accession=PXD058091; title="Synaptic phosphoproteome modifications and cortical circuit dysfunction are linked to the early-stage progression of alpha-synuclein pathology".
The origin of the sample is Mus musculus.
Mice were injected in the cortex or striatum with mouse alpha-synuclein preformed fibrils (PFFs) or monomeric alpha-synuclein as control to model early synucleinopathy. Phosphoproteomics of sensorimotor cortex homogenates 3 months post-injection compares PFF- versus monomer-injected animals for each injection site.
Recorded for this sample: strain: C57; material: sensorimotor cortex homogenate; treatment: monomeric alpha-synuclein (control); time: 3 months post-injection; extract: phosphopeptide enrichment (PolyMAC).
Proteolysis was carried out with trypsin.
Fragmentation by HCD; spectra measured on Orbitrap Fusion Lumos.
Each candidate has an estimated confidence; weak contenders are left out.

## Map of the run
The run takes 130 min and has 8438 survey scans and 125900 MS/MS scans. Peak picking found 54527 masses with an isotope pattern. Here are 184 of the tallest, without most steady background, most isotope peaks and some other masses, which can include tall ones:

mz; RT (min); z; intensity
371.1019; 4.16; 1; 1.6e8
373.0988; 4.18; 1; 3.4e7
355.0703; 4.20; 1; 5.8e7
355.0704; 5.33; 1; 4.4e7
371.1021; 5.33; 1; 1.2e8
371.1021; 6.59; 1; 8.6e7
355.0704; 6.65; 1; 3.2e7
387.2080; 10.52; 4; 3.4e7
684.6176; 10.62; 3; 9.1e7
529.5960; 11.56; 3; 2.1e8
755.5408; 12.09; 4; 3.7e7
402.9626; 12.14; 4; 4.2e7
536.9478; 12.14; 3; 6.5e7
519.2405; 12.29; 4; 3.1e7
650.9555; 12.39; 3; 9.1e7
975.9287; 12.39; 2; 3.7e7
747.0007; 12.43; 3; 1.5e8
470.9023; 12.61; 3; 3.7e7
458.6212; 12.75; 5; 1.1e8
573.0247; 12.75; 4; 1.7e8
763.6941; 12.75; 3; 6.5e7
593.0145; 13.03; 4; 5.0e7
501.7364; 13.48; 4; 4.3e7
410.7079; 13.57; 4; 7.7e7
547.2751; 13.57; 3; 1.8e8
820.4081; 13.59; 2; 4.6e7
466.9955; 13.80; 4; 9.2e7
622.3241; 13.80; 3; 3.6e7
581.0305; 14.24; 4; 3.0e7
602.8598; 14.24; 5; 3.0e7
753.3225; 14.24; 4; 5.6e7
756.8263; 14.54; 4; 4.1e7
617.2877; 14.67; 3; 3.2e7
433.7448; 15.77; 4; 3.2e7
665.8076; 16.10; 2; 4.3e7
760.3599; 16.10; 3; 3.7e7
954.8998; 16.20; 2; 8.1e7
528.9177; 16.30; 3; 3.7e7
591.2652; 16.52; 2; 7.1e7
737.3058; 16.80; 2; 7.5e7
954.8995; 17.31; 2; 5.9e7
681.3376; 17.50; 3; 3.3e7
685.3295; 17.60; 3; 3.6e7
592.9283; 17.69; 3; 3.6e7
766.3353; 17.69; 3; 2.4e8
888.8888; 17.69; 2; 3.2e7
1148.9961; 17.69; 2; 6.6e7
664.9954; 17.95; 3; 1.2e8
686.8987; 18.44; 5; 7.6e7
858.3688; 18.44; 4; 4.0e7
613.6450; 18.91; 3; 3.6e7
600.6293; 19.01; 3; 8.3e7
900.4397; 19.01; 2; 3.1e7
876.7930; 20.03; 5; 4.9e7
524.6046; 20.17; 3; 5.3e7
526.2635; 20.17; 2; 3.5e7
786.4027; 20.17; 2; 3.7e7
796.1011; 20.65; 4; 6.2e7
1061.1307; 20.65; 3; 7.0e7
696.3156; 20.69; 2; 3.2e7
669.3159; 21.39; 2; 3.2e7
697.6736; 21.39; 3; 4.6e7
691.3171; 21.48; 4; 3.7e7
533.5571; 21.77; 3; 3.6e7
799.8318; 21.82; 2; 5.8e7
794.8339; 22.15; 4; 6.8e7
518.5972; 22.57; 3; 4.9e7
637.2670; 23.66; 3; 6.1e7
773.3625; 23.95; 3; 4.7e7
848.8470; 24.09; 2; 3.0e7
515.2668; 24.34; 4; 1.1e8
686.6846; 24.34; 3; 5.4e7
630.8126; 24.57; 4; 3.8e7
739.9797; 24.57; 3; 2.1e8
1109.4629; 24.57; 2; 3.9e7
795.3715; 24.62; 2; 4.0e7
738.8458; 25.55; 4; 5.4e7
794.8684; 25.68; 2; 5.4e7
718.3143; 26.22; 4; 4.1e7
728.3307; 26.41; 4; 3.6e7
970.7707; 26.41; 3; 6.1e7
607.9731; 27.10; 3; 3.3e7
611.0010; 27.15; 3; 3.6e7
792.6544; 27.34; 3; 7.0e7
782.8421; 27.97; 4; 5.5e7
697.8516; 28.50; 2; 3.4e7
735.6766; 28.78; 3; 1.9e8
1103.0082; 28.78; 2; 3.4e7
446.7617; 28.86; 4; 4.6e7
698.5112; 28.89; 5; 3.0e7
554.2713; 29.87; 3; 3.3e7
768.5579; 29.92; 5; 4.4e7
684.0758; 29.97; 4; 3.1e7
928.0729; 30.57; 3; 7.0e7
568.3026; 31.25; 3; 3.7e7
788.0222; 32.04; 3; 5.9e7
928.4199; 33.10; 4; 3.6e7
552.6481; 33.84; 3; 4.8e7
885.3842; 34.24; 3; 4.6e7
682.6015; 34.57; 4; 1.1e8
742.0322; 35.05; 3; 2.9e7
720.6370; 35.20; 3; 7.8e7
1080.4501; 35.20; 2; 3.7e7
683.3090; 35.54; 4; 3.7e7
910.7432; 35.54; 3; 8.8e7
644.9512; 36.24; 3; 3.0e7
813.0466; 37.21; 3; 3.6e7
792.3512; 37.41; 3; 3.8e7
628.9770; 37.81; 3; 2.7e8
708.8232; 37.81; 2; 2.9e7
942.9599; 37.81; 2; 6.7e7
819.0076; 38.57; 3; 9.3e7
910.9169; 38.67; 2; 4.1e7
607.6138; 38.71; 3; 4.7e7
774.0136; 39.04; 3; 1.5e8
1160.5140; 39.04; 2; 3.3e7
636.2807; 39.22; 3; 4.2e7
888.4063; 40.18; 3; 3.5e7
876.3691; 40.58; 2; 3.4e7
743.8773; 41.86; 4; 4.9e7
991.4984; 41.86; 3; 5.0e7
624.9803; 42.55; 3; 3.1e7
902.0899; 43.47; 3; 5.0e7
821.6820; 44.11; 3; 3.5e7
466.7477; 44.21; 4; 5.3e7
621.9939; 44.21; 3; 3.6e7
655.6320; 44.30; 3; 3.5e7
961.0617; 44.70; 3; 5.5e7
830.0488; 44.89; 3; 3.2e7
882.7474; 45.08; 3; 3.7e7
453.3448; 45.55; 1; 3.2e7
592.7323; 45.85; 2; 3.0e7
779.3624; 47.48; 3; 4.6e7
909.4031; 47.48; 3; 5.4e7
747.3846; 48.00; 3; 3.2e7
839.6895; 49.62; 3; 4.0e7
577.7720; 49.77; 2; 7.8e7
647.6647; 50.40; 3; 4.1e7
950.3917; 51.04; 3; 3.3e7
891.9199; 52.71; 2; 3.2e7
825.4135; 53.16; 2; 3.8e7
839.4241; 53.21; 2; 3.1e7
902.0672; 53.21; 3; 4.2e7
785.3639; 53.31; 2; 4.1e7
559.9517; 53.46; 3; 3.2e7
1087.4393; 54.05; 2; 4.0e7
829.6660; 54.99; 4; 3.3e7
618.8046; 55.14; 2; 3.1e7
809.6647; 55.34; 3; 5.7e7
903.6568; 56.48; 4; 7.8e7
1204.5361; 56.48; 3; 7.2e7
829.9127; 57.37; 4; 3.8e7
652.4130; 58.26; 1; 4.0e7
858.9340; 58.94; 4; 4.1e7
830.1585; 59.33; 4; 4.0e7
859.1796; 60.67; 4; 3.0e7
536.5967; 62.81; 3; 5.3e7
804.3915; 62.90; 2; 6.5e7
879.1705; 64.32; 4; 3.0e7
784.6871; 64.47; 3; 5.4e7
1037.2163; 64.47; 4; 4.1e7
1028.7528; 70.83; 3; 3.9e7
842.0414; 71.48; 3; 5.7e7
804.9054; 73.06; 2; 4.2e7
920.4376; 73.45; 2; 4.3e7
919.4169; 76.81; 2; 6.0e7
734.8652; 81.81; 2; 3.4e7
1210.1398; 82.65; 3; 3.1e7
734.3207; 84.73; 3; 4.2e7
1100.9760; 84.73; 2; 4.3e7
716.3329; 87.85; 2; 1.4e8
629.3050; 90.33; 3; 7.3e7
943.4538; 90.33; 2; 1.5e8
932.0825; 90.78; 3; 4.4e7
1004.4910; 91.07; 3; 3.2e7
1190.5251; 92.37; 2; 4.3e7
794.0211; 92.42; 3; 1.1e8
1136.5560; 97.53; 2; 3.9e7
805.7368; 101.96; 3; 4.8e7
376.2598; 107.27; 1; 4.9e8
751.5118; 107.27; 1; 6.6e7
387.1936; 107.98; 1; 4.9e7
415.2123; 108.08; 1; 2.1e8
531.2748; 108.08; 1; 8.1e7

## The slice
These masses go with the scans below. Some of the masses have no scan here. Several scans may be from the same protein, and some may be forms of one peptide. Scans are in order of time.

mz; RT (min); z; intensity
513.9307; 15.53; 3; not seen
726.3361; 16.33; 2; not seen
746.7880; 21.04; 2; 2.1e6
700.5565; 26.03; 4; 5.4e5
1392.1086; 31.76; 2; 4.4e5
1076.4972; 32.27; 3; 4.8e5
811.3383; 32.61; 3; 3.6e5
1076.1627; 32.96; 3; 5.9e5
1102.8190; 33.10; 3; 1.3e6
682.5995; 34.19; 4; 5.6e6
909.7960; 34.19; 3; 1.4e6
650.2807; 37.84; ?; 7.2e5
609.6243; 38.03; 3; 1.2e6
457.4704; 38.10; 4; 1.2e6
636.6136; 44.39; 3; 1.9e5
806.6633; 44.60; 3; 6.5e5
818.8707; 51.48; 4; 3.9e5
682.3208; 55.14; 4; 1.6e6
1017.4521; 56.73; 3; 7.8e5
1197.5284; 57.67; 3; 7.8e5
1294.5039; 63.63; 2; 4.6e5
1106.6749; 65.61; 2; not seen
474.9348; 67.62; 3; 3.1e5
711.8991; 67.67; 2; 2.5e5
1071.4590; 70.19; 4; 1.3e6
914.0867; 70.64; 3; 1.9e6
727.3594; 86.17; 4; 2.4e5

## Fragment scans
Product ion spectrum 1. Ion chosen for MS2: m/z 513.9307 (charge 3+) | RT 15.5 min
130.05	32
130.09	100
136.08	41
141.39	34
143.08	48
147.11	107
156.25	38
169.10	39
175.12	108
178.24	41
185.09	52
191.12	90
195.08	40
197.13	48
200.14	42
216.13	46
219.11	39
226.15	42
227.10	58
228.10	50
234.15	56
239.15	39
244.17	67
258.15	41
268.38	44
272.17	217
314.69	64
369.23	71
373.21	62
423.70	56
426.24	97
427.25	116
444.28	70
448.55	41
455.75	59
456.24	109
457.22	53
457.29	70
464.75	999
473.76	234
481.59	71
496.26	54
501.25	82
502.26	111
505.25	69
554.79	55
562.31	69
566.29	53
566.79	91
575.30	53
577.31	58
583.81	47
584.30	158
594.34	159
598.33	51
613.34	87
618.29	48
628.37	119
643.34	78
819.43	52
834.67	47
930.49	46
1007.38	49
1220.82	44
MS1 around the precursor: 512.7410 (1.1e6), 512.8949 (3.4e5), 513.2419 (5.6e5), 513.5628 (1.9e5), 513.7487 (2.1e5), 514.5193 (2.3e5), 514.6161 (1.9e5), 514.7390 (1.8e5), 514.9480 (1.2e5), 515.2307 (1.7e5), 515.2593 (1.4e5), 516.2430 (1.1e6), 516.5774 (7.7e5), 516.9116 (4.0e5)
Assignment: KPGNNEGSGAPSPLSK [fairly high, 90%]
Peak annotations: 628.37 [y_6], 427.25 [y_4-NH3], 147.11 [y_1], 130.09 [y_1-NH3], 444.28 [y_4], 314.69 [y_6++], 234.15 [y_2], 216.13 [y_2-H2O], 226.15 [b_2]

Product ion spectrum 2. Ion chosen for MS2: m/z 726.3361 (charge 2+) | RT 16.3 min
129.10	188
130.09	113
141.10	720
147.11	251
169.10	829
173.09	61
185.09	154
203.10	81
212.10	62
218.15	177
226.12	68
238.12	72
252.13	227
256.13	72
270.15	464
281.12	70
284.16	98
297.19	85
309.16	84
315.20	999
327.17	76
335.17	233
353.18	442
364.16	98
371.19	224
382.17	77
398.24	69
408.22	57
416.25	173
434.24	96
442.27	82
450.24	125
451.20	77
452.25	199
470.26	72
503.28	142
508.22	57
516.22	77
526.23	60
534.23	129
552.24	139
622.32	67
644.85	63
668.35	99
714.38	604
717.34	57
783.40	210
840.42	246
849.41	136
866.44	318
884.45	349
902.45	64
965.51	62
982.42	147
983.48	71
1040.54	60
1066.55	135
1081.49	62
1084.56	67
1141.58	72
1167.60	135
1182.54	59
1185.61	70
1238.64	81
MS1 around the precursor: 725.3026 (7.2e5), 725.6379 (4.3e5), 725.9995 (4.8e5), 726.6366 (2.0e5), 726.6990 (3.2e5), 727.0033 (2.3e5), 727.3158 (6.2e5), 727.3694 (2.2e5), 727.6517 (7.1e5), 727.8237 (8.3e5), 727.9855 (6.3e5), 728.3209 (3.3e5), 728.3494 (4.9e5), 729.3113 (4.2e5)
Assignment: PATTVTS(ph)PNSTPAK [fairly high, 85%] or another sequence or form [very low, 15%]
Peak annotations: 315.20 [y_3], 169.10 [b_2], 141.10 [a_2], 714.38 [y_7], 270.15 [b_3], 353.18 [b_4-H2O], 884.45 [y_9-H3PO4], 147.11 [y_1], 252.13 [b_3-H2O], 371.19 [b_4], 783.40 [y_8-H3PO4], 452.25 [b_5-H2O], 129.10 [y_1-H2O], 218.15 [y_2], 416.25 [y_4], 185.09 [internal TT-H2O], 982.42 [y_9], 503.28 [y_5], 130.09 [y_1-NH3], 297.19 [y_3-H2O], 442.27 [a_5], 203.10 [internal TT], 470.26 [b_5], 1185.61 [y_12-H3PO4], 398.24 [y_4-H2O], 1084.56 [y_11-H3PO4], 1081.49 [y_10], 212.10 [internal PN], 173.09 [internal AT], 1182.54 [y_11], 717.34 [precursor-H2O++]

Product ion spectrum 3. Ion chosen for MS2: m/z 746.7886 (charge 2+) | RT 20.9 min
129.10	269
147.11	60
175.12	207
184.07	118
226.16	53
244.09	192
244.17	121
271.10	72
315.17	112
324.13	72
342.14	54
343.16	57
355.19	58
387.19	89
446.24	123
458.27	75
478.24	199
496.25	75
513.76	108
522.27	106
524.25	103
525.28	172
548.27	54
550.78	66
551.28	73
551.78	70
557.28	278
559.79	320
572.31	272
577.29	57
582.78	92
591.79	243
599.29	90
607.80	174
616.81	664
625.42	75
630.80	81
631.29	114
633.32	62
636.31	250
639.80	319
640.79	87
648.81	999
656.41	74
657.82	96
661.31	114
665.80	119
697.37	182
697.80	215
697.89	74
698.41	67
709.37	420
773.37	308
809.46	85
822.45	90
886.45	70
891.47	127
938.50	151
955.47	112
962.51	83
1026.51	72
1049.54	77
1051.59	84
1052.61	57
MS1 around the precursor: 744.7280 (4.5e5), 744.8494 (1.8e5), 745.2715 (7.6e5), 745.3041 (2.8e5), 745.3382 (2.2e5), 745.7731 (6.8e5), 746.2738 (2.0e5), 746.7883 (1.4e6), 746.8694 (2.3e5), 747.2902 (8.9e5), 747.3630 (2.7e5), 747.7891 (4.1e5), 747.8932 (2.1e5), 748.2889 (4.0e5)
Assignment: GGS(ph)SAS(ph)LHNSLM(ox)R [fairly high, 85%] or GGSS(ph)AS(ph)LHNSLM(ox)R [very low, 10%]
Peak annotations under the best match: 709.37 [y_6-CH4SO], 773.37 [y_6], 557.28 [y_10-H3PO4++], 572.31 [y_5-CH4SO], 636.31 [y_5], 697.80 [precursor-H3PO4++], 175.12 [y_1], 478.24 [y_8-H3PO4++], 184.07 [b_3-H3PO4], 315.17 [internal NSL], 955.47 [y_8-H3PO4], 513.76 [y_9-H3PO4++], 522.27 [y_4], 822.45 [y_7-CH4SO], 387.19 [y_6++], 458.27 [y_4-CH4SO], 271.10 [b_4-H3PO4], 1026.51 [y_9-H3PO4], 886.45 [y_7], 355.19 [y_6-CH4SO++], 342.14 [b_5-H3PO4]

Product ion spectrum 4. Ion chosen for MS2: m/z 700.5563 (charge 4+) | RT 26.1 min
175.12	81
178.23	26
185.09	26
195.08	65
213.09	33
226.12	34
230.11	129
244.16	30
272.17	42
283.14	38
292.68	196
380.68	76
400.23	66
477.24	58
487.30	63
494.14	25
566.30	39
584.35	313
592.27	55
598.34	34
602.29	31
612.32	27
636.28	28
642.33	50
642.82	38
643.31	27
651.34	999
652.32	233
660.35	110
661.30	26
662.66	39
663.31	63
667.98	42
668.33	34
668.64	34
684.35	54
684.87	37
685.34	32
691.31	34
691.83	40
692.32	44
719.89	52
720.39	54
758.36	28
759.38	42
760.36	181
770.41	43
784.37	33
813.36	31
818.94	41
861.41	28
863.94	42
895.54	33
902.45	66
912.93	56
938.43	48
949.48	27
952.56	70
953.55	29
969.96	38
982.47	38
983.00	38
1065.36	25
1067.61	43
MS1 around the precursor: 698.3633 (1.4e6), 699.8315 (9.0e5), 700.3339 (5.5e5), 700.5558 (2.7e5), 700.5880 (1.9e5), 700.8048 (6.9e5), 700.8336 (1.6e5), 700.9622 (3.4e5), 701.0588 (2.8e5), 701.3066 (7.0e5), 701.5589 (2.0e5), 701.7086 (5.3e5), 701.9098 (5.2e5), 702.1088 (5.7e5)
Assignment: TQNSC(cam)M(ox)EES(ph)PTAGDKDGPTLPSKPR [fairly high, 85%] or TQNS(ph)C(cam)M(ox)EESPTAGDKDGPTLPSKPR [very low, 15%]
Peak annotations under the best match: 584.35 [y_5], 292.68 [y_5++], 230.11 [b_2], 175.12 [y_1], 952.56 [y_9], 487.30 [y_4], 720.39 [y_14++ isotope], 719.89 [y_14++], 770.41 [y_15++], 272.17 [y_2], 818.94 [y_16++], 598.34 [y_11++], 895.54 [y_8], 213.09 [b_2-NH3], 1065.36 [b_9-H3PO4]

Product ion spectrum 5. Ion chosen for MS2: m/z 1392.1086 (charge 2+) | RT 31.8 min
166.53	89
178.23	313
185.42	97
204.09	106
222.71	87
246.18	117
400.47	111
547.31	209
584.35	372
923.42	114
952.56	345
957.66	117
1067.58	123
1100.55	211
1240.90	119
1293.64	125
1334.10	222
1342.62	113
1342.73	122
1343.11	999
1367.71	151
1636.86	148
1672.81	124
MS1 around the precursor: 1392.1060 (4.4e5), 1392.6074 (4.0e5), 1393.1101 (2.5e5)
Assignment: TQNSC(cam)MEES(ph)PTAGDKDGPTLPSKPR [low, 45%] or TQNS(ph)C(cam)MEESPTAGDKDGPTLPSKPR [very low, 10%] or another sequence or form [low, 45%]
Peak annotations under the best match: 1343.11 [precursor-H3PO4++], 584.35 [y_5], 952.56 [y_9], 1367.71 [y_13], 1636.86 [y_16], 1067.58 [y_10]

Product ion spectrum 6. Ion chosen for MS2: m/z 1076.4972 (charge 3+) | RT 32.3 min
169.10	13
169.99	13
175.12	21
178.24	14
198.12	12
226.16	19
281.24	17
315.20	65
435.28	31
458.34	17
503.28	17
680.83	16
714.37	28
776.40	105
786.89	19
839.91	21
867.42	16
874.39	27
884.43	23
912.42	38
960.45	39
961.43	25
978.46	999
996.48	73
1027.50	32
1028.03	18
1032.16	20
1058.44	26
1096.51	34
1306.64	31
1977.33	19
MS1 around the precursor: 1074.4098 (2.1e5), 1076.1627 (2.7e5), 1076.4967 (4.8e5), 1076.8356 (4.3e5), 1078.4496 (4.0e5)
Assignment: KPGNNEGSGAPSPLSKSS(ph)PATTVTS(ph)PNSTPAK isolated at M+1 [very low, 35%] or KPGNNEGSGAPSPLSKS(ph)SPATTVTS(ph)PNSTPAK isolated at M+1 [very low, 10%] or KPGNNEGSGAPSPLS(ph)KSSPATTVTS(ph)PNSTPAK isolated at M+1 [very low, 10%] or KPGNNEGSGAPSPLSKSSPAT(ph)TVTS(ph)PNSTPAK isolated at M+1 [very low, 5%] or another sequence or form [low, 40%]
Peak annotations under the best match: 315.20 [y_3], 912.42 [b_10], 1096.51 [b_12], 1306.64 [b_14], 714.37 [y_7], 226.16 [b_2], 503.28 [y_5]

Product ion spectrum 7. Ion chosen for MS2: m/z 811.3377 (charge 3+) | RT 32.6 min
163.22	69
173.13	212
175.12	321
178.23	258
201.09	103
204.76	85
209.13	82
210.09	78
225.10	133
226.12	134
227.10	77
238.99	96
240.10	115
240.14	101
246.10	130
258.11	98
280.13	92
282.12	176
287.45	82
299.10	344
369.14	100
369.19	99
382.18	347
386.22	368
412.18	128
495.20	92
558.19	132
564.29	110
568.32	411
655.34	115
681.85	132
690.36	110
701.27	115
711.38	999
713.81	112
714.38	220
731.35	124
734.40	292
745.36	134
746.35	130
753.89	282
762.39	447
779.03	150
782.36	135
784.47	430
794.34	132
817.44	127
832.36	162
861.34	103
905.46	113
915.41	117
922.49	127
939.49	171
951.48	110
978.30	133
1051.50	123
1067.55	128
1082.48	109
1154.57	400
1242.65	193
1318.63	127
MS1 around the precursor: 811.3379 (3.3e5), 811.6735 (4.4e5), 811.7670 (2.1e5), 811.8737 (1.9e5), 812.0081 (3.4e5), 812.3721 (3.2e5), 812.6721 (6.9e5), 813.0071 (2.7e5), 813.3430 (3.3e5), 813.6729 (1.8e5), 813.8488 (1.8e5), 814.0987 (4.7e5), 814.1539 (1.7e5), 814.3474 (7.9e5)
Assignment: S(ph)RSS(ph)PSTDHYSQEVPVEPNR [very low, 35%] or SRS(ph)S(ph)PSTDHYSQEVPVEPNR [very low, 10%] or SRSS(ph)PS(ph)TDHYSQEVPVEPNR [very low, 10%] or S(ph)RSSPS(ph)TDHYSQEVPVEPNR [very low, 10%] or another sequence or form [very low, 35%]
Peak annotations under the best match: 711.38 [y_6], 1154.57 [y_10], 386.22 [y_3], 175.12 [y_1], 939.49 [y_8], 978.30 [b_8], 1067.55 [y_9], 369.19 [y_3-NH3]

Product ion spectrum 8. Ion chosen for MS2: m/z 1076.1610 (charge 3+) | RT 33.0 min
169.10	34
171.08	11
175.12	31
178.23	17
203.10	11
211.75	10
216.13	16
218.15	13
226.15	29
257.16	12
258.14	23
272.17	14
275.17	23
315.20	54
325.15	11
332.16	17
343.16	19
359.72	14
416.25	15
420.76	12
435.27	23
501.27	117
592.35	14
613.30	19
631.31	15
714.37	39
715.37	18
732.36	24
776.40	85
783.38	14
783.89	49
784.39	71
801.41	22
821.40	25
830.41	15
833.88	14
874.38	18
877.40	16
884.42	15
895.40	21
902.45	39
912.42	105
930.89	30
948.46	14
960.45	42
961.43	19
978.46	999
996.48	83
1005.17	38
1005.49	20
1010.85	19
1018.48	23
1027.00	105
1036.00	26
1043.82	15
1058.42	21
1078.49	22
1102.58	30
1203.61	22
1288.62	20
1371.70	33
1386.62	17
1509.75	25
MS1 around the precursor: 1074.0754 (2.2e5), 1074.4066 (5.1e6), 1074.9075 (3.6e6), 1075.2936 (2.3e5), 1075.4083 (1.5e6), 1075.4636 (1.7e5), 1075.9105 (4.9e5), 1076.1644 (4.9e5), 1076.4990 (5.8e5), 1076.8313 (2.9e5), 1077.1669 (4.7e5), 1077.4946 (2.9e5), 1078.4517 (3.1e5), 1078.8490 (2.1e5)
Compared with scan 2, this peptide measures about 1774.80 Da heavier. The peaks in common include scan 2's y_2, y_3, y_4 and y_7.
Assignment: KPGNNEGSGAPS(ph)PLSKSS(ph)PATTVTSPNSTPAK [low, 50%] or KPGNNEGSGAPS(ph)PLSKS(ph)SPATTVTSPNSTPAK [very low, 15%] or KPGNNEGSGAPS(ph)PLS(ph)KSSPATTVTSPNSTPAK [very low, 15%] or another sequence or form [very low, 20%]
Peak annotations under the best match: 501.27 [y_10++], 912.42 [b_10], 784.39 [y_8-NH3], 315.20 [y_3], 714.37 [y_7], 902.45 [y_9], 1371.70 [y_14], 1102.58 [y_11], 226.15 [b_2], 801.41 [y_8], 1078.49 [b_12-H3PO4], 1203.61 [y_12], 895.40 [b_10-NH3], 1288.62 [b_14-H3PO4], 1386.62 [b_14], 884.42 [a_10], 416.25 [y_4], 218.15 [y_2]

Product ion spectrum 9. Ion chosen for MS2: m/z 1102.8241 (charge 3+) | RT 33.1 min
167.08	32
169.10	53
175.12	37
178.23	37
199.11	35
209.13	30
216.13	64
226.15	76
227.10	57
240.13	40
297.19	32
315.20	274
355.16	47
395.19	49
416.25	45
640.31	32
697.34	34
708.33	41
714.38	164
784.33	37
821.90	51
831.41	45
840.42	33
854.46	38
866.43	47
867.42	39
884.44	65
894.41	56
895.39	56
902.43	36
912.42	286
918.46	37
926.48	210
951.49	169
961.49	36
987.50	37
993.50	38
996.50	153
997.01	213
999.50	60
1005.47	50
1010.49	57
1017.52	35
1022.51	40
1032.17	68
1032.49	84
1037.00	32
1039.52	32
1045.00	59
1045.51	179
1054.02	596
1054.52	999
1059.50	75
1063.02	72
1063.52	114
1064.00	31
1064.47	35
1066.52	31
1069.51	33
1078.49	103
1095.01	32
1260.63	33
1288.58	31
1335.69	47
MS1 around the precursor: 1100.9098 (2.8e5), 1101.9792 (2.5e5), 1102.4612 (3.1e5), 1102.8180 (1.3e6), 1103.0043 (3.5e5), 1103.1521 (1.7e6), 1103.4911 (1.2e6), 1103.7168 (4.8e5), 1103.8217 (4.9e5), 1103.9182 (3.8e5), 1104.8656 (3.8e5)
Assignment: KPGNNEGSGAPSPLSKS(ph)SPATT(ph)VTS(ph)PNSTPAK [very low, 30%] or KPGNNEGSGAPSPLSKS(ph)SPAT(ph)TVTS(ph)PNSTPAK [very low, 20%] or KPGNNEGSGAPSPLSKSSPAT(ph)T(ph)VTS(ph)PNSTPAK [very low, 15%] or KPGNNEGSGAPS(ph)PLSKS(ph)SPATT(ph)VTSPNSTPAK [very low, 5%] or another sequence or form [very low, 30%]
Peak annotations under the best match: 912.42 [b_10], 315.20 [y_3], 714.38 [y_7], 1078.49 [b_12-H2O], 226.15 [b_2], 894.41 [b_10-H2O], 895.39 [b_10-NH3], 416.25 [y_4], 1064.47 [y_10-NH3], 640.31 [b_6], 297.19 [y_3-H2O], 209.13 [b_2-NH3]

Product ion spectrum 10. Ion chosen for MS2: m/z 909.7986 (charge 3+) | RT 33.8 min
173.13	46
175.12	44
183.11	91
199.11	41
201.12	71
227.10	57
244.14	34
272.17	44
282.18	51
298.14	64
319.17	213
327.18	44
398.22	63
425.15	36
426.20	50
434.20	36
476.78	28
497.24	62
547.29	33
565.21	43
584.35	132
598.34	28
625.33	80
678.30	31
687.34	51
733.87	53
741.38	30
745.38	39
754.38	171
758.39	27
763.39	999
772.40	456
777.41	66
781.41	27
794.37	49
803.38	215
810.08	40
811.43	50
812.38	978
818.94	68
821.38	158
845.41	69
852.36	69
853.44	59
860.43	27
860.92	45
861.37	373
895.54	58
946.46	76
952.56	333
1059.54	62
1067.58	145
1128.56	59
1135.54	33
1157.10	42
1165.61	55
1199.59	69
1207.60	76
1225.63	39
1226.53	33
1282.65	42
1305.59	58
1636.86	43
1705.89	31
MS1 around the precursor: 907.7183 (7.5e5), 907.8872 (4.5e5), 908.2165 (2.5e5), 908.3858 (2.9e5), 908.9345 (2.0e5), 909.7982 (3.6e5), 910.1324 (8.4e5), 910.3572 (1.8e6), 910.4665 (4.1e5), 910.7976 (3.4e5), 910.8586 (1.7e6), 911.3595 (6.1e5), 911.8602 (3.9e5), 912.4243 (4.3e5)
Assignment: VTVPEAQAKS(ph)PTAGDKDGPTLPSKPR [fairly high, 90%]
Peak annotations: 952.56 [y_9], 1067.58 [y_10], 584.35 [y_5], 183.11 [b_2-H2O], 201.12 [b_2], 818.94 [y_16++], 853.44 [y_17-H3PO4++], 895.54 [y_8], 1165.61 [y_23-H3PO4++], 282.18 [b_3-H2O], 173.13 [a_2], 175.12 [y_1], 272.17 [y_2], 1636.86 [y_16], 1705.89 [y_17-H3PO4], 598.34 [y_11++], 476.78 [y_9++]

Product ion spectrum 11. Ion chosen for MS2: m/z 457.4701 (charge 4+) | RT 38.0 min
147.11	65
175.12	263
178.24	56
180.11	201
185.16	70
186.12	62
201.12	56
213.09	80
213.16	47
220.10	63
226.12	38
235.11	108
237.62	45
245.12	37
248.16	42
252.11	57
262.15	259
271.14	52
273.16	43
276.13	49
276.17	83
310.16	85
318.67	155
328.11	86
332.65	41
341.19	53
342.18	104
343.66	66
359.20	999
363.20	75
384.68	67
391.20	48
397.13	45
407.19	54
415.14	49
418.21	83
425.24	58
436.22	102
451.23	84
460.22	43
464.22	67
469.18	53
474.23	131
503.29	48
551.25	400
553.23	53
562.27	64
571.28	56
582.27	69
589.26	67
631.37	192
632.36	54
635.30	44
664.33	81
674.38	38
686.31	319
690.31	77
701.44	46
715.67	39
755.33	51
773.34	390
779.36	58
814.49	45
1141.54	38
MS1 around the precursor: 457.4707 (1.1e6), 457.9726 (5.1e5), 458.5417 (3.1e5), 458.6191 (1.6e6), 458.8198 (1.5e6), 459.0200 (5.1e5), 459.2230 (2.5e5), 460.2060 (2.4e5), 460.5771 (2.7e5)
Assignment: SGKYDLDFKSPDDPSR [high, 99%]
Peak annotations: 359.20 [y_3], 551.25 [b_5], 773.34 [y_7], 686.31 [y_6], 175.12 [y_1], 262.15 [y_2], 180.11 [y_3++], 474.23 [y_4], 342.18 [y_3-NH3], 436.22 [b_4], 328.11 [internal PDD], 451.23 [y_8++], 276.17 [internal FK], 418.21 [b_4-H2O], 664.33 [b_6], 213.09 [internal PD], 363.20 [internal FKS], 582.27 [y_10++], 464.22 [internal GKYD], 589.26 [y_5], 343.66 [y_6++], 562.27 [b_10-H2O++], 186.12 [internal GK], 779.36 [b_7], 571.28 [b_10++], 407.19 [internal KYD], 341.19 [y_3-H2O], 755.33 [y_7-H2O], 276.13 [b_5++], 415.14 [internal SPDD], 237.62 [y_4++], 273.16 [b_3], 1141.54 [b_10], 245.12 [y_2-NH3]

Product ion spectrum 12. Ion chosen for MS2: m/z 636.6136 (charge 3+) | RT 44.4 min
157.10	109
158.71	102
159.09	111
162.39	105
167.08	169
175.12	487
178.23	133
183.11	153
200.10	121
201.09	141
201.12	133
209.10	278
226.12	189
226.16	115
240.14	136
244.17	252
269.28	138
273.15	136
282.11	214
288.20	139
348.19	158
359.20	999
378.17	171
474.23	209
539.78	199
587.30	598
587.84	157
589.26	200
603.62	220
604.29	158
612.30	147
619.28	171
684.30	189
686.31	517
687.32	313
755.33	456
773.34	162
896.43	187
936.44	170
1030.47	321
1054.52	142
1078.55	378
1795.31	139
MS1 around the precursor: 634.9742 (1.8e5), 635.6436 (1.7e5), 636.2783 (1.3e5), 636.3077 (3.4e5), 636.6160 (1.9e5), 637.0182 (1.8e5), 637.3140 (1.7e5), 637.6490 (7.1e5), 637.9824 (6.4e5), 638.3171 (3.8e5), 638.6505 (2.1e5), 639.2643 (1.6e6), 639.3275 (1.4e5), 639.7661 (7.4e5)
Assignment: SGKYDLDFKS(ph)PDDPSR isolated at M+1 [fairly high, 95%]
Peak annotations: 359.20 [y_3], 686.31 [y_6], 175.12 [y_1], 755.33 [y_7-H3PO4], 687.32 [y_12-H3PO4++], 603.62 [precursor-H3PO4+++], 474.23 [y_4], 589.26 [y_5], 378.17 [y_7-H3PO4++], 1054.52 [b_9], 273.15 [b_3]

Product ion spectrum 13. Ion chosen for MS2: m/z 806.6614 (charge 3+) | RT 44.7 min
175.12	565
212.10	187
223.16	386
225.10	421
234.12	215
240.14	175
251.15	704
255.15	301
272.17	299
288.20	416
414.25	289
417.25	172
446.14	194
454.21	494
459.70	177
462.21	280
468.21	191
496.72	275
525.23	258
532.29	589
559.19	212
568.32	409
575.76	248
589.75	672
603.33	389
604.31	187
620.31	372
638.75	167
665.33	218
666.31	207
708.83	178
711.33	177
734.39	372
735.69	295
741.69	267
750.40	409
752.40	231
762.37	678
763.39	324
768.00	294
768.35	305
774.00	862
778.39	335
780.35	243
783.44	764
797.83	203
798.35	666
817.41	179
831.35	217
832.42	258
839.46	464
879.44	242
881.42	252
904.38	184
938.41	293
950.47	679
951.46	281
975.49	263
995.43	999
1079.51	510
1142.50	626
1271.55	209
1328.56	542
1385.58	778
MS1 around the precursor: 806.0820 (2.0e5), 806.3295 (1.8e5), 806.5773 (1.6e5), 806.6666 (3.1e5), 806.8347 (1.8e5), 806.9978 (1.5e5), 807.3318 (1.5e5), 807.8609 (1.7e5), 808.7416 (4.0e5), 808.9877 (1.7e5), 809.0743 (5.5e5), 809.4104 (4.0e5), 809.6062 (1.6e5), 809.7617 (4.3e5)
Assignment: NQRNES(ph)SHGGEFGC(cam)TMEELR [medium, 70%] or NQRNESS(ph)HGGEFGC(cam)TMEELR [very low, 25%]
Peak annotations under the best match: 995.43 [y_8], 774.00 [precursor-H3PO4+++], 1385.58 [y_12], 589.75 [b_11-H3PO4++], 798.35 [b_7-H3PO4], 1142.50 [y_9], 175.12 [y_1], 1328.56 [y_11], 225.10 [b_2-H2O], 288.20 [y_2], 938.41 [y_7], 496.72 [b_9-H3PO4++], 468.21 [b_8-H3PO4++], 417.25 [y_3]

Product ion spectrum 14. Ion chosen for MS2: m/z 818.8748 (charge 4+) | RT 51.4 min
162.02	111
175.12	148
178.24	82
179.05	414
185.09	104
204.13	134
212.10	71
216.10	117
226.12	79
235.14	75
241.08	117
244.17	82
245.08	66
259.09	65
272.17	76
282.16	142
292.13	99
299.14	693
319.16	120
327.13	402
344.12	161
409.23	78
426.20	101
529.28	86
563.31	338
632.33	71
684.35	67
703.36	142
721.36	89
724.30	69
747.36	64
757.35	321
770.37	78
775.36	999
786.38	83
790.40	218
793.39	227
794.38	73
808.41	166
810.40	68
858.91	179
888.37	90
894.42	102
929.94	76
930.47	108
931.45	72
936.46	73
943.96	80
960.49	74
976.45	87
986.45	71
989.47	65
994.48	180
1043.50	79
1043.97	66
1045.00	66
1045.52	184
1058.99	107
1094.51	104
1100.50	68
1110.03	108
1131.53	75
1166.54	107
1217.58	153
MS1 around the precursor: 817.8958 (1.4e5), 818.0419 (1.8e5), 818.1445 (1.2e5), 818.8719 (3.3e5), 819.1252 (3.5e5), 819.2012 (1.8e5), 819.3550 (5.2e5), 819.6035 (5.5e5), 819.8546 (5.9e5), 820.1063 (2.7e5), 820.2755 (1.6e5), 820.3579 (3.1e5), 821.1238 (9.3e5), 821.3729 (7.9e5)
Assignment: YYVNTTTNETTWERPSSSPGISAS(ph)PGPHR [high, 98%]
Peak annotations: 299.14 [a_2], 327.13 [b_2], 563.31 [y_5], 757.35 [y_15++], 790.40 [y_8-H3PO4], 994.48 [y_19-H3PO4++], 175.12 [y_1], 703.36 [y_7-H3PO4], 282.16 [y_5++], 426.20 [b_3], 888.37 [y_8], 529.28 [y_11-H3PO4++], 943.96 [y_18-H3PO4++], 409.23 [y_3], 960.49 [y_10-H3PO4], 794.38 [precursor-H3PO4++++]

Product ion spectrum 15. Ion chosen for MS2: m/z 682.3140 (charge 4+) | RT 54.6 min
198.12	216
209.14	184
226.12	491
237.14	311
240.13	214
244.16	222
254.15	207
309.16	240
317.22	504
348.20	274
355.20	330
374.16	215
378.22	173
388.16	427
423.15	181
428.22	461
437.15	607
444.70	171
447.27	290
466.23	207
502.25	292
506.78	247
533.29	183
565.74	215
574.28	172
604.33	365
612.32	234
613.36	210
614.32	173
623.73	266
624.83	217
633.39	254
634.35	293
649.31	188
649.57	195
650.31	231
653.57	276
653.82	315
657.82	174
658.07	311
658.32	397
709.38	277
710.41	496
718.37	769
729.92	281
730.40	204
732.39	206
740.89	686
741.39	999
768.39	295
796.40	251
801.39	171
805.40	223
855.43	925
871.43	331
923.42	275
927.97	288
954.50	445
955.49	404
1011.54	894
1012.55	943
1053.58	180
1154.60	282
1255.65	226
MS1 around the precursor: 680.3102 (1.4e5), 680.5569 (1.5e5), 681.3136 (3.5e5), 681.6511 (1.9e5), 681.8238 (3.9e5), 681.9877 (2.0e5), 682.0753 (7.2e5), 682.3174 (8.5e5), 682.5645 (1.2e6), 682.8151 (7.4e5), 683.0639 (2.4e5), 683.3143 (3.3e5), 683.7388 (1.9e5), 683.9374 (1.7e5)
Assignment: KS(ph)SS(ph)SVHLMEPQTTVVHNATDGIK [very low, 20%] or KS(ph)S(ph)SSVHLMEPQTTVVHNATDGIK [very low, 20%] or KS(ph)SSS(ph)VHLMEPQTTVVHNATDGIK [very low, 20%] or KSSS(ph)S(ph)VHLMEPQTTVVHNATDGIK [very low, 10%] or another sequence or form [very low, 30%]
Peak annotations under the best match: 741.39 [y_14++ isotope], 855.43 [y_8], 718.37 [y_7], 740.89 [y_14++], 437.15 [b_7++], 317.22 [y_3], 428.22 [y_8++], 954.50 [y_9], 388.16 [b_7-H3PO4++], 658.32 [precursor-H3PO4++++ 2nd isotope], 604.33 [y_6], 658.07 [precursor-H3PO4++++ isotope], 623.73 [b_10++], 796.40 [y_15-H2O++], 1255.65 [y_12], 198.12 [b_2-H3PO4], 533.29 [y_5], 1053.58 [y_10], 657.82 [precursor-H3PO4++++], 444.70 [b_8-H3PO4++]

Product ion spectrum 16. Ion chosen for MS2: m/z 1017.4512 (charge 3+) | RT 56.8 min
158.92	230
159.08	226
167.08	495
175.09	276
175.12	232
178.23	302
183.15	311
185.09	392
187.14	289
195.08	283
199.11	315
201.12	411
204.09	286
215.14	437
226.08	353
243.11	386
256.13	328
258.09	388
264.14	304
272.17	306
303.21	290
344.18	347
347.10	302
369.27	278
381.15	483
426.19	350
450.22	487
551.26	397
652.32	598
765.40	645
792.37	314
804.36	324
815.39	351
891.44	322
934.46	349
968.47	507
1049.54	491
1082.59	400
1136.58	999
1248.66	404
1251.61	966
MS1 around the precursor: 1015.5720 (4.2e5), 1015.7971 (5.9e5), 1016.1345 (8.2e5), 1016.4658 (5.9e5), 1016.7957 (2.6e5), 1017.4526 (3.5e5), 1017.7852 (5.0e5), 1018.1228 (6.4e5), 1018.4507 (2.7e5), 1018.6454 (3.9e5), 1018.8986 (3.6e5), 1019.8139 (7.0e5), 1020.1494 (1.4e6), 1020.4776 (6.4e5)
Assignment: QNSS(ph)PPSSLNKNNS(ph)AIDSGINLTTDTSK [very low, 15%] or QNSS(ph)PPSS(ph)LNKNNSAIDSGINLTTDTSK [very low, 15%] or QNSS(ph)PPS(ph)SLNKNNSAIDSGINLTTDTSK [very low, 15%] or QNS(ph)S(ph)PPSSLNKNNSAIDSGINLTTDTSK [very low, 15%] or another sequence or form [low, 40%]
Peak annotations under the best match: 1136.58 [y_11], 1251.61 [y_12], 765.40 [y_7], 652.32 [y_6], 1049.54 [y_10], 450.22 [y_4], 551.26 [y_5], 243.11 [b_2], 226.08 [b_2-NH3]

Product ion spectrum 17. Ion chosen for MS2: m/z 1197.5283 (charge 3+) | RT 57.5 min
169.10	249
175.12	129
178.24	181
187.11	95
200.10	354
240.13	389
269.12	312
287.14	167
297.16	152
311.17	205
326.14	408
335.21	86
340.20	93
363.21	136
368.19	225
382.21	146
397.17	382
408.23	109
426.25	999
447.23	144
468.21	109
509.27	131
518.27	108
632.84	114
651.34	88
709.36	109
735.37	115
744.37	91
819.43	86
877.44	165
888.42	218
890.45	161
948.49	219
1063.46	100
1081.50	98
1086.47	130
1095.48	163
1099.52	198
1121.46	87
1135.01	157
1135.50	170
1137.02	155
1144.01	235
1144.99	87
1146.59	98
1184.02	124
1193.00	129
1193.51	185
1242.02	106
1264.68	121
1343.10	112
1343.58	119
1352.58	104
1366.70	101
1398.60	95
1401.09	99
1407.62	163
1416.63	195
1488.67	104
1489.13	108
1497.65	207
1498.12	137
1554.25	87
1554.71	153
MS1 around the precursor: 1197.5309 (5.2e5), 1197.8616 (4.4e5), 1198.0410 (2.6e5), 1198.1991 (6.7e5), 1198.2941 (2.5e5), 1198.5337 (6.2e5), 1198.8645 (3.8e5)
Assignment: AQSVLYQSDLDESESC(cam)TAEDGATSRPLSS(ph)PPGR [medium, 70%] or AQSVLYQSDLDESESC(cam)TAEDGATSRPLS(ph)SPPGR [very low, 10%] or AQSVLYQSDLDESESC(cam)TAEDGATS(ph)RPLSSPPGR [very low, 5%] or another sequence or form [very low, 15%]
Peak annotations under the best match: 426.25 [y_4], 200.10 [b_2], 269.12 [b_3-H2O], 368.19 [b_4-H2O], 1497.65 [y_28-H3PO4++], 287.14 [b_3], 877.44 [b_8], 1137.02 [y_22-H3PO4++], 175.12 [y_1], 1264.68 [y_13-H3PO4], 632.84 [y_13-H3PO4++], 1401.09 [y_26++]

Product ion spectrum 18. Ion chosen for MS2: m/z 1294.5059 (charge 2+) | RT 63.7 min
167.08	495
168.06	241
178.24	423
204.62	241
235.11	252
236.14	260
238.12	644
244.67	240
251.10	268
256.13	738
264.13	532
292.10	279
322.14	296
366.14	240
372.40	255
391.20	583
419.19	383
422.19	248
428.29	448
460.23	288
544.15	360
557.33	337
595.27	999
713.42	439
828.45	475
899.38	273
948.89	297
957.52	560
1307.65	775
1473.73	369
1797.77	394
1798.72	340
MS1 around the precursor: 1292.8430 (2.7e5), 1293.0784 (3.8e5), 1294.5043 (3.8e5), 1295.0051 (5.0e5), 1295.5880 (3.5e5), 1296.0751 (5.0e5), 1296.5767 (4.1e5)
Assignment: KSVIEGVDEDS(ph)DLS(ph)DDEPSAYSA [low, 60%] or another sequence or form [low, 40%]
Peak annotations: 595.27 [y_6], 256.13 [internal PSA], 238.12 [internal PSA-H2O], 828.45 [b_8], 428.29 [b_4], 713.42 [b_7], 419.19 [internal PSAY], 557.33 [b_5], 322.14 [y_3-H2O]

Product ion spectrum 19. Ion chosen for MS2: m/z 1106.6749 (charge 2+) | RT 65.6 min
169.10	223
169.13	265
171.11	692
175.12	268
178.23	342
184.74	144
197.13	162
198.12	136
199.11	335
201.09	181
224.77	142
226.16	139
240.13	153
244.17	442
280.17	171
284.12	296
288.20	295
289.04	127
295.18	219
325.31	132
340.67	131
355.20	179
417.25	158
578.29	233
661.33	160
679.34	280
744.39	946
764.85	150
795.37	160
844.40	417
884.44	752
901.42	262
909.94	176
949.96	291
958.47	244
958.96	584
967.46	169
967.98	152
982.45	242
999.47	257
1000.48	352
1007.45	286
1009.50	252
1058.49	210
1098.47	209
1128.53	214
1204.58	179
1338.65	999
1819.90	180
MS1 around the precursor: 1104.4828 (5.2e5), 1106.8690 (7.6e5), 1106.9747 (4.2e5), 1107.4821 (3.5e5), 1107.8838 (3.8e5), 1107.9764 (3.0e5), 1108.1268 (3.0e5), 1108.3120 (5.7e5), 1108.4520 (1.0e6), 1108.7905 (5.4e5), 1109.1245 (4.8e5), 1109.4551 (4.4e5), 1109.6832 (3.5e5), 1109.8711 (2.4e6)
Assignment: no reliable match

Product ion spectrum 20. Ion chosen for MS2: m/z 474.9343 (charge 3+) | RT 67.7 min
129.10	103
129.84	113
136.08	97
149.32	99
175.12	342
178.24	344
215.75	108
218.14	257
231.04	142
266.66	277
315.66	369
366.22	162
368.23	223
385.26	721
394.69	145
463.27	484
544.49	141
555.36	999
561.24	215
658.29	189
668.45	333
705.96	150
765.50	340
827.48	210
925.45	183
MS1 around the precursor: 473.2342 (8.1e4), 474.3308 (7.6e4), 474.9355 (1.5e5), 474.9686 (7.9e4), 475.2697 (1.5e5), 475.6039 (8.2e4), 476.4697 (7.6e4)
Assignment: KAPS(ph)PPPLGLPLR [high, 99%]
Peak annotations: 555.36 [y_5], 385.26 [y_3], 463.27 [b_5-H3PO4], 175.12 [y_1], 765.50 [y_7], 668.45 [y_6], 368.23 [y_3-NH3], 561.24 [b_5], 827.48 [b_9-H3PO4], 658.29 [b_6], 925.45 [b_9], 366.22 [b_4-H3PO4]

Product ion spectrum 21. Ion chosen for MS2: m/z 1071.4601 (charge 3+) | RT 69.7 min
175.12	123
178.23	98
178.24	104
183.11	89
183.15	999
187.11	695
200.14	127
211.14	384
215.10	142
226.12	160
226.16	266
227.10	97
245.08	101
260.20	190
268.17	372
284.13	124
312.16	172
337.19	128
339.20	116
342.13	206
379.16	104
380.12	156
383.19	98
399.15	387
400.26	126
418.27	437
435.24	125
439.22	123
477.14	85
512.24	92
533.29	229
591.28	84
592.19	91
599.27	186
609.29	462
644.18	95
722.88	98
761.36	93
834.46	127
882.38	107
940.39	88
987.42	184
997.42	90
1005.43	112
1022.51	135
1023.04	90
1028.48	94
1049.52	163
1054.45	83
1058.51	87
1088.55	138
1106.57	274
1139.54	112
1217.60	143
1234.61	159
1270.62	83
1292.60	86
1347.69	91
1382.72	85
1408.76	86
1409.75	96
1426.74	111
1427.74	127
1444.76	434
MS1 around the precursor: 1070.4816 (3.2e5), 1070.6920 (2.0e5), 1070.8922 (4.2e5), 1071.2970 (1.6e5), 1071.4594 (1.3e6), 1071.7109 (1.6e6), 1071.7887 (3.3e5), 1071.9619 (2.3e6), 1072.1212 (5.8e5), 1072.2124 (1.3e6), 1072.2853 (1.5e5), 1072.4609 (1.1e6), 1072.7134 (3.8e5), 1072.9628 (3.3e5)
Assignment: no peptide assigned

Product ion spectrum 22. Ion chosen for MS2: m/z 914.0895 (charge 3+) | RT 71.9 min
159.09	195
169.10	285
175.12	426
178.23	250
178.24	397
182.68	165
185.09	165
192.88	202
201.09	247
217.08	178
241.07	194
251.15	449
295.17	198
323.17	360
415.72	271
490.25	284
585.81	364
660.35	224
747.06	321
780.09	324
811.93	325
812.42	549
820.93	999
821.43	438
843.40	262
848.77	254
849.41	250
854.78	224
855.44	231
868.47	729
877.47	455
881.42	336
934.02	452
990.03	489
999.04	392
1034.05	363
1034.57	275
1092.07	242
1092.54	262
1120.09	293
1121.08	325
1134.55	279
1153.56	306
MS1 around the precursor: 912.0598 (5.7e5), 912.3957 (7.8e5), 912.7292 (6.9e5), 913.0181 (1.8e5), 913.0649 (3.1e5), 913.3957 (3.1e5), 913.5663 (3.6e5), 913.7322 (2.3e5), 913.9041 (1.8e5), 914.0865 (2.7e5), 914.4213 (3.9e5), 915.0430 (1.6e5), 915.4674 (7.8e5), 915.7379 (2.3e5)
Assignment: S(ph)SSC(cam)GDAELLGQATLPVGSPSRPMSR [very low, 35%] or SS(ph)SC(cam)GDAELLGQATLPVGSPSRPMSR [very low, 30%] or SSS(ph)C(cam)GDAELLGQATLPVGSPSRPMSR [very low, 20%]
Peak annotations under the best match: 820.93 [y_16++], 868.47 [y_17-H2O++], 812.42 [y_7-H2O], 990.03 [y_19-NH3++], 877.47 [y_17++], 934.02 [y_18++], 175.12 [y_1], 585.81 [y_11++], 1034.05 [y_20++], 881.42 [precursor-H3PO4+++], 811.93 [y_16-H2O++], 1153.56 [y_11-NH3], 1120.09 [y_22++], 490.25 [y_4], 415.72 [y_7++], 201.09 [internal AE], 185.09 [internal SP]

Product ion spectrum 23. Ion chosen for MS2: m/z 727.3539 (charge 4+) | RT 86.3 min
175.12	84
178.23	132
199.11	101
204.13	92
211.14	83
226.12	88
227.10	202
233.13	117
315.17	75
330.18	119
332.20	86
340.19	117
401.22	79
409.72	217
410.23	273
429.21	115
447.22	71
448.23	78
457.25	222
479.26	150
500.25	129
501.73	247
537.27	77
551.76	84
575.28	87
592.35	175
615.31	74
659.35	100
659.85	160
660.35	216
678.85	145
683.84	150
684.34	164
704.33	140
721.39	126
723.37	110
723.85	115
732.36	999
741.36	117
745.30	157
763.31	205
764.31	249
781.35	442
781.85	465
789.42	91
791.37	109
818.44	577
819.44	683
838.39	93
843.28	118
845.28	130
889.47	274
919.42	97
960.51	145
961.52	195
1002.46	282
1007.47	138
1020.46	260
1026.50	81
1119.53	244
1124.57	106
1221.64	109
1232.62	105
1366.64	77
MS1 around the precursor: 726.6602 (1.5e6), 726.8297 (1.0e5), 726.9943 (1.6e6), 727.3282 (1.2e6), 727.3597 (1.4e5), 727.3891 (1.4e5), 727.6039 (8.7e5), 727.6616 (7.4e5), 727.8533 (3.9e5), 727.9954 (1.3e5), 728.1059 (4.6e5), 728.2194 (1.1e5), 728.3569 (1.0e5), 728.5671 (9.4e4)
Assignment: PPPPGEESQTVILPPGWHSYLS(ph)PQGR [medium, 80%] or PPPPGEESQTVILPPGWHS(ph)YLSPQGR [very low, 20%]
Peak annotations under the best match: 732.36 [y_13-H3PO4++], 781.85 [y_13++ isotope], 781.35 [y_13++], 1002.46 [b_10-H2O], 1020.46 [b_10], 1119.53 [b_11], 457.25 [y_4], 684.34 [y_12-H3PO4++ isotope], 683.84 [y_12-H3PO4++], 704.33 [b_7], 791.37 [b_8], 1232.62 [b_12], 919.42 [b_9], 575.28 [b_6], 175.12 [y_1], 1026.50 [y_9-H3PO4], 1366.64 [b_25++]

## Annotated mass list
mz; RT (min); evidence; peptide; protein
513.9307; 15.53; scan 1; KPGNNEGSGAPSPLSK; Snap91
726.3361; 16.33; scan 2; PATTVTS(ph)PNSTPAK; Snap91
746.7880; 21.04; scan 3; GGS(ph)SAS(ph)LHNSLM(ox)R (site uncertain); Slc24a2
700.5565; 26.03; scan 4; TQNSC(cam)M(ox)EES(ph)PTAGDKDGPTLPSKPR (site uncertain); a variant or close relative of Slc24a2
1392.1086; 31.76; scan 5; TQNSC(cam)MEES(ph)PTAGDKDGPTLPSKPR (only a guess); a variant or close relative of Slc24a2, if the peptide is right
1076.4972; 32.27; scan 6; KPGNNEGSGAPSPLSKSS(ph)PATTVTS(ph)PNSTPAK isolated at M+1 (only a guess); Snap91, if the peptide is right
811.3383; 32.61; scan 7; S(ph)RSS(ph)PSTDHYSQEVPVEPNR (only a guess); Shroom2, if the peptide is right
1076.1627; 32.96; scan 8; KPGNNEGSGAPS(ph)PLSKSS(ph)PATTVTSPNSTPAK (uncertain); Snap91, if the peptide is right
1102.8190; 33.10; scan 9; KPGNNEGSGAPSPLSKS(ph)SPATT(ph)VTS(ph)PNSTPAK (only a guess); Snap91, if the peptide is right
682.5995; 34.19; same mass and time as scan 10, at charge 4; VTVPEAQAKS(ph)PTAGDKDGPTLPSKPR; Slc24a2
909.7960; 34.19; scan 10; VTVPEAQAKS(ph)PTAGDKDGPTLPSKPR; Slc24a2
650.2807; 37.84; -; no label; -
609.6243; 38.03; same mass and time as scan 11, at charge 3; SGKYDLDFKSPDDPSR; Eno1
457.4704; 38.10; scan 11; SGKYDLDFKSPDDPSR; Eno1
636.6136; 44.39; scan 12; SGKYDLDFKS(ph)PDDPSR isolated at M+1; Eno1
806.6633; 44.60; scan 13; NQRNES(ph)SHGGEFGC(cam)TMEELR (site uncertain); Atp2b2
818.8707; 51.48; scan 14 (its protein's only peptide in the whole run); YYVNTTTNETTWERPSSSPGISAS(ph)PGPHR; Gas7 (rests on one peptide)
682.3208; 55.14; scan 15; KS(ph)SS(ph)SVHLMEPQTTVVHNATDGIK (only a guess); Camk2g, if the peptide is right
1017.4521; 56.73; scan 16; QNSS(ph)PPSSLNKNNS(ph)AIDSGINLTTDTSK (only a guess); Atp2b2, if the peptide is right
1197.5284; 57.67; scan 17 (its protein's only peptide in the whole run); AQSVLYQSDLDESESC(cam)TAEDGATSRPLSS(ph)PPGR (site uncertain); Adgrl1 (rests on one peptide)
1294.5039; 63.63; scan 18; KSVIEGVDEDS(ph)DLS(ph)DDEPSAYSA (uncertain); Lmbrd1, if the peptide is right
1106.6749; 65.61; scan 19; no label; -
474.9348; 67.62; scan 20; KAPS(ph)PPPLGLPLR; Shroom2
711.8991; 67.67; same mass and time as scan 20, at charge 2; KAPS(ph)PPPLGLPLR; Shroom2
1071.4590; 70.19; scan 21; no label; -
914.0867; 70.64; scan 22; S(ph)SSC(cam)GDAELLGQATLPVGSPSRPMSR (site uncertain); C2cd2l
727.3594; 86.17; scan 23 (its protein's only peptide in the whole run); PPPPGEESQTVILPPGWHSYLS(ph)PQGR (site uncertain); Gas7 (rests on one peptide)

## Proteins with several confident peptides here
- Scans 1 and 2: 2 peptides of Clathrin coat assembly protein AP180 (Snap91, Q61548). These scans cover residues 289-304 and 307-320 of its 901 residues. Scans 6, 8 and 9 may belong here too.
- Scans 3, 4 and 10: 3 peptides of Sodium/potassium/calcium exchanger 2 (Slc24a2, Q8BUN9) or of its close relatives. Scan 5 may belong here too.
- Scans 14 and 23: 2 peptides of Growth arrest-specific protein 7 (Gas7, F6QB26). These scans cover residues 67-92 and 94-122 of its 476 residues.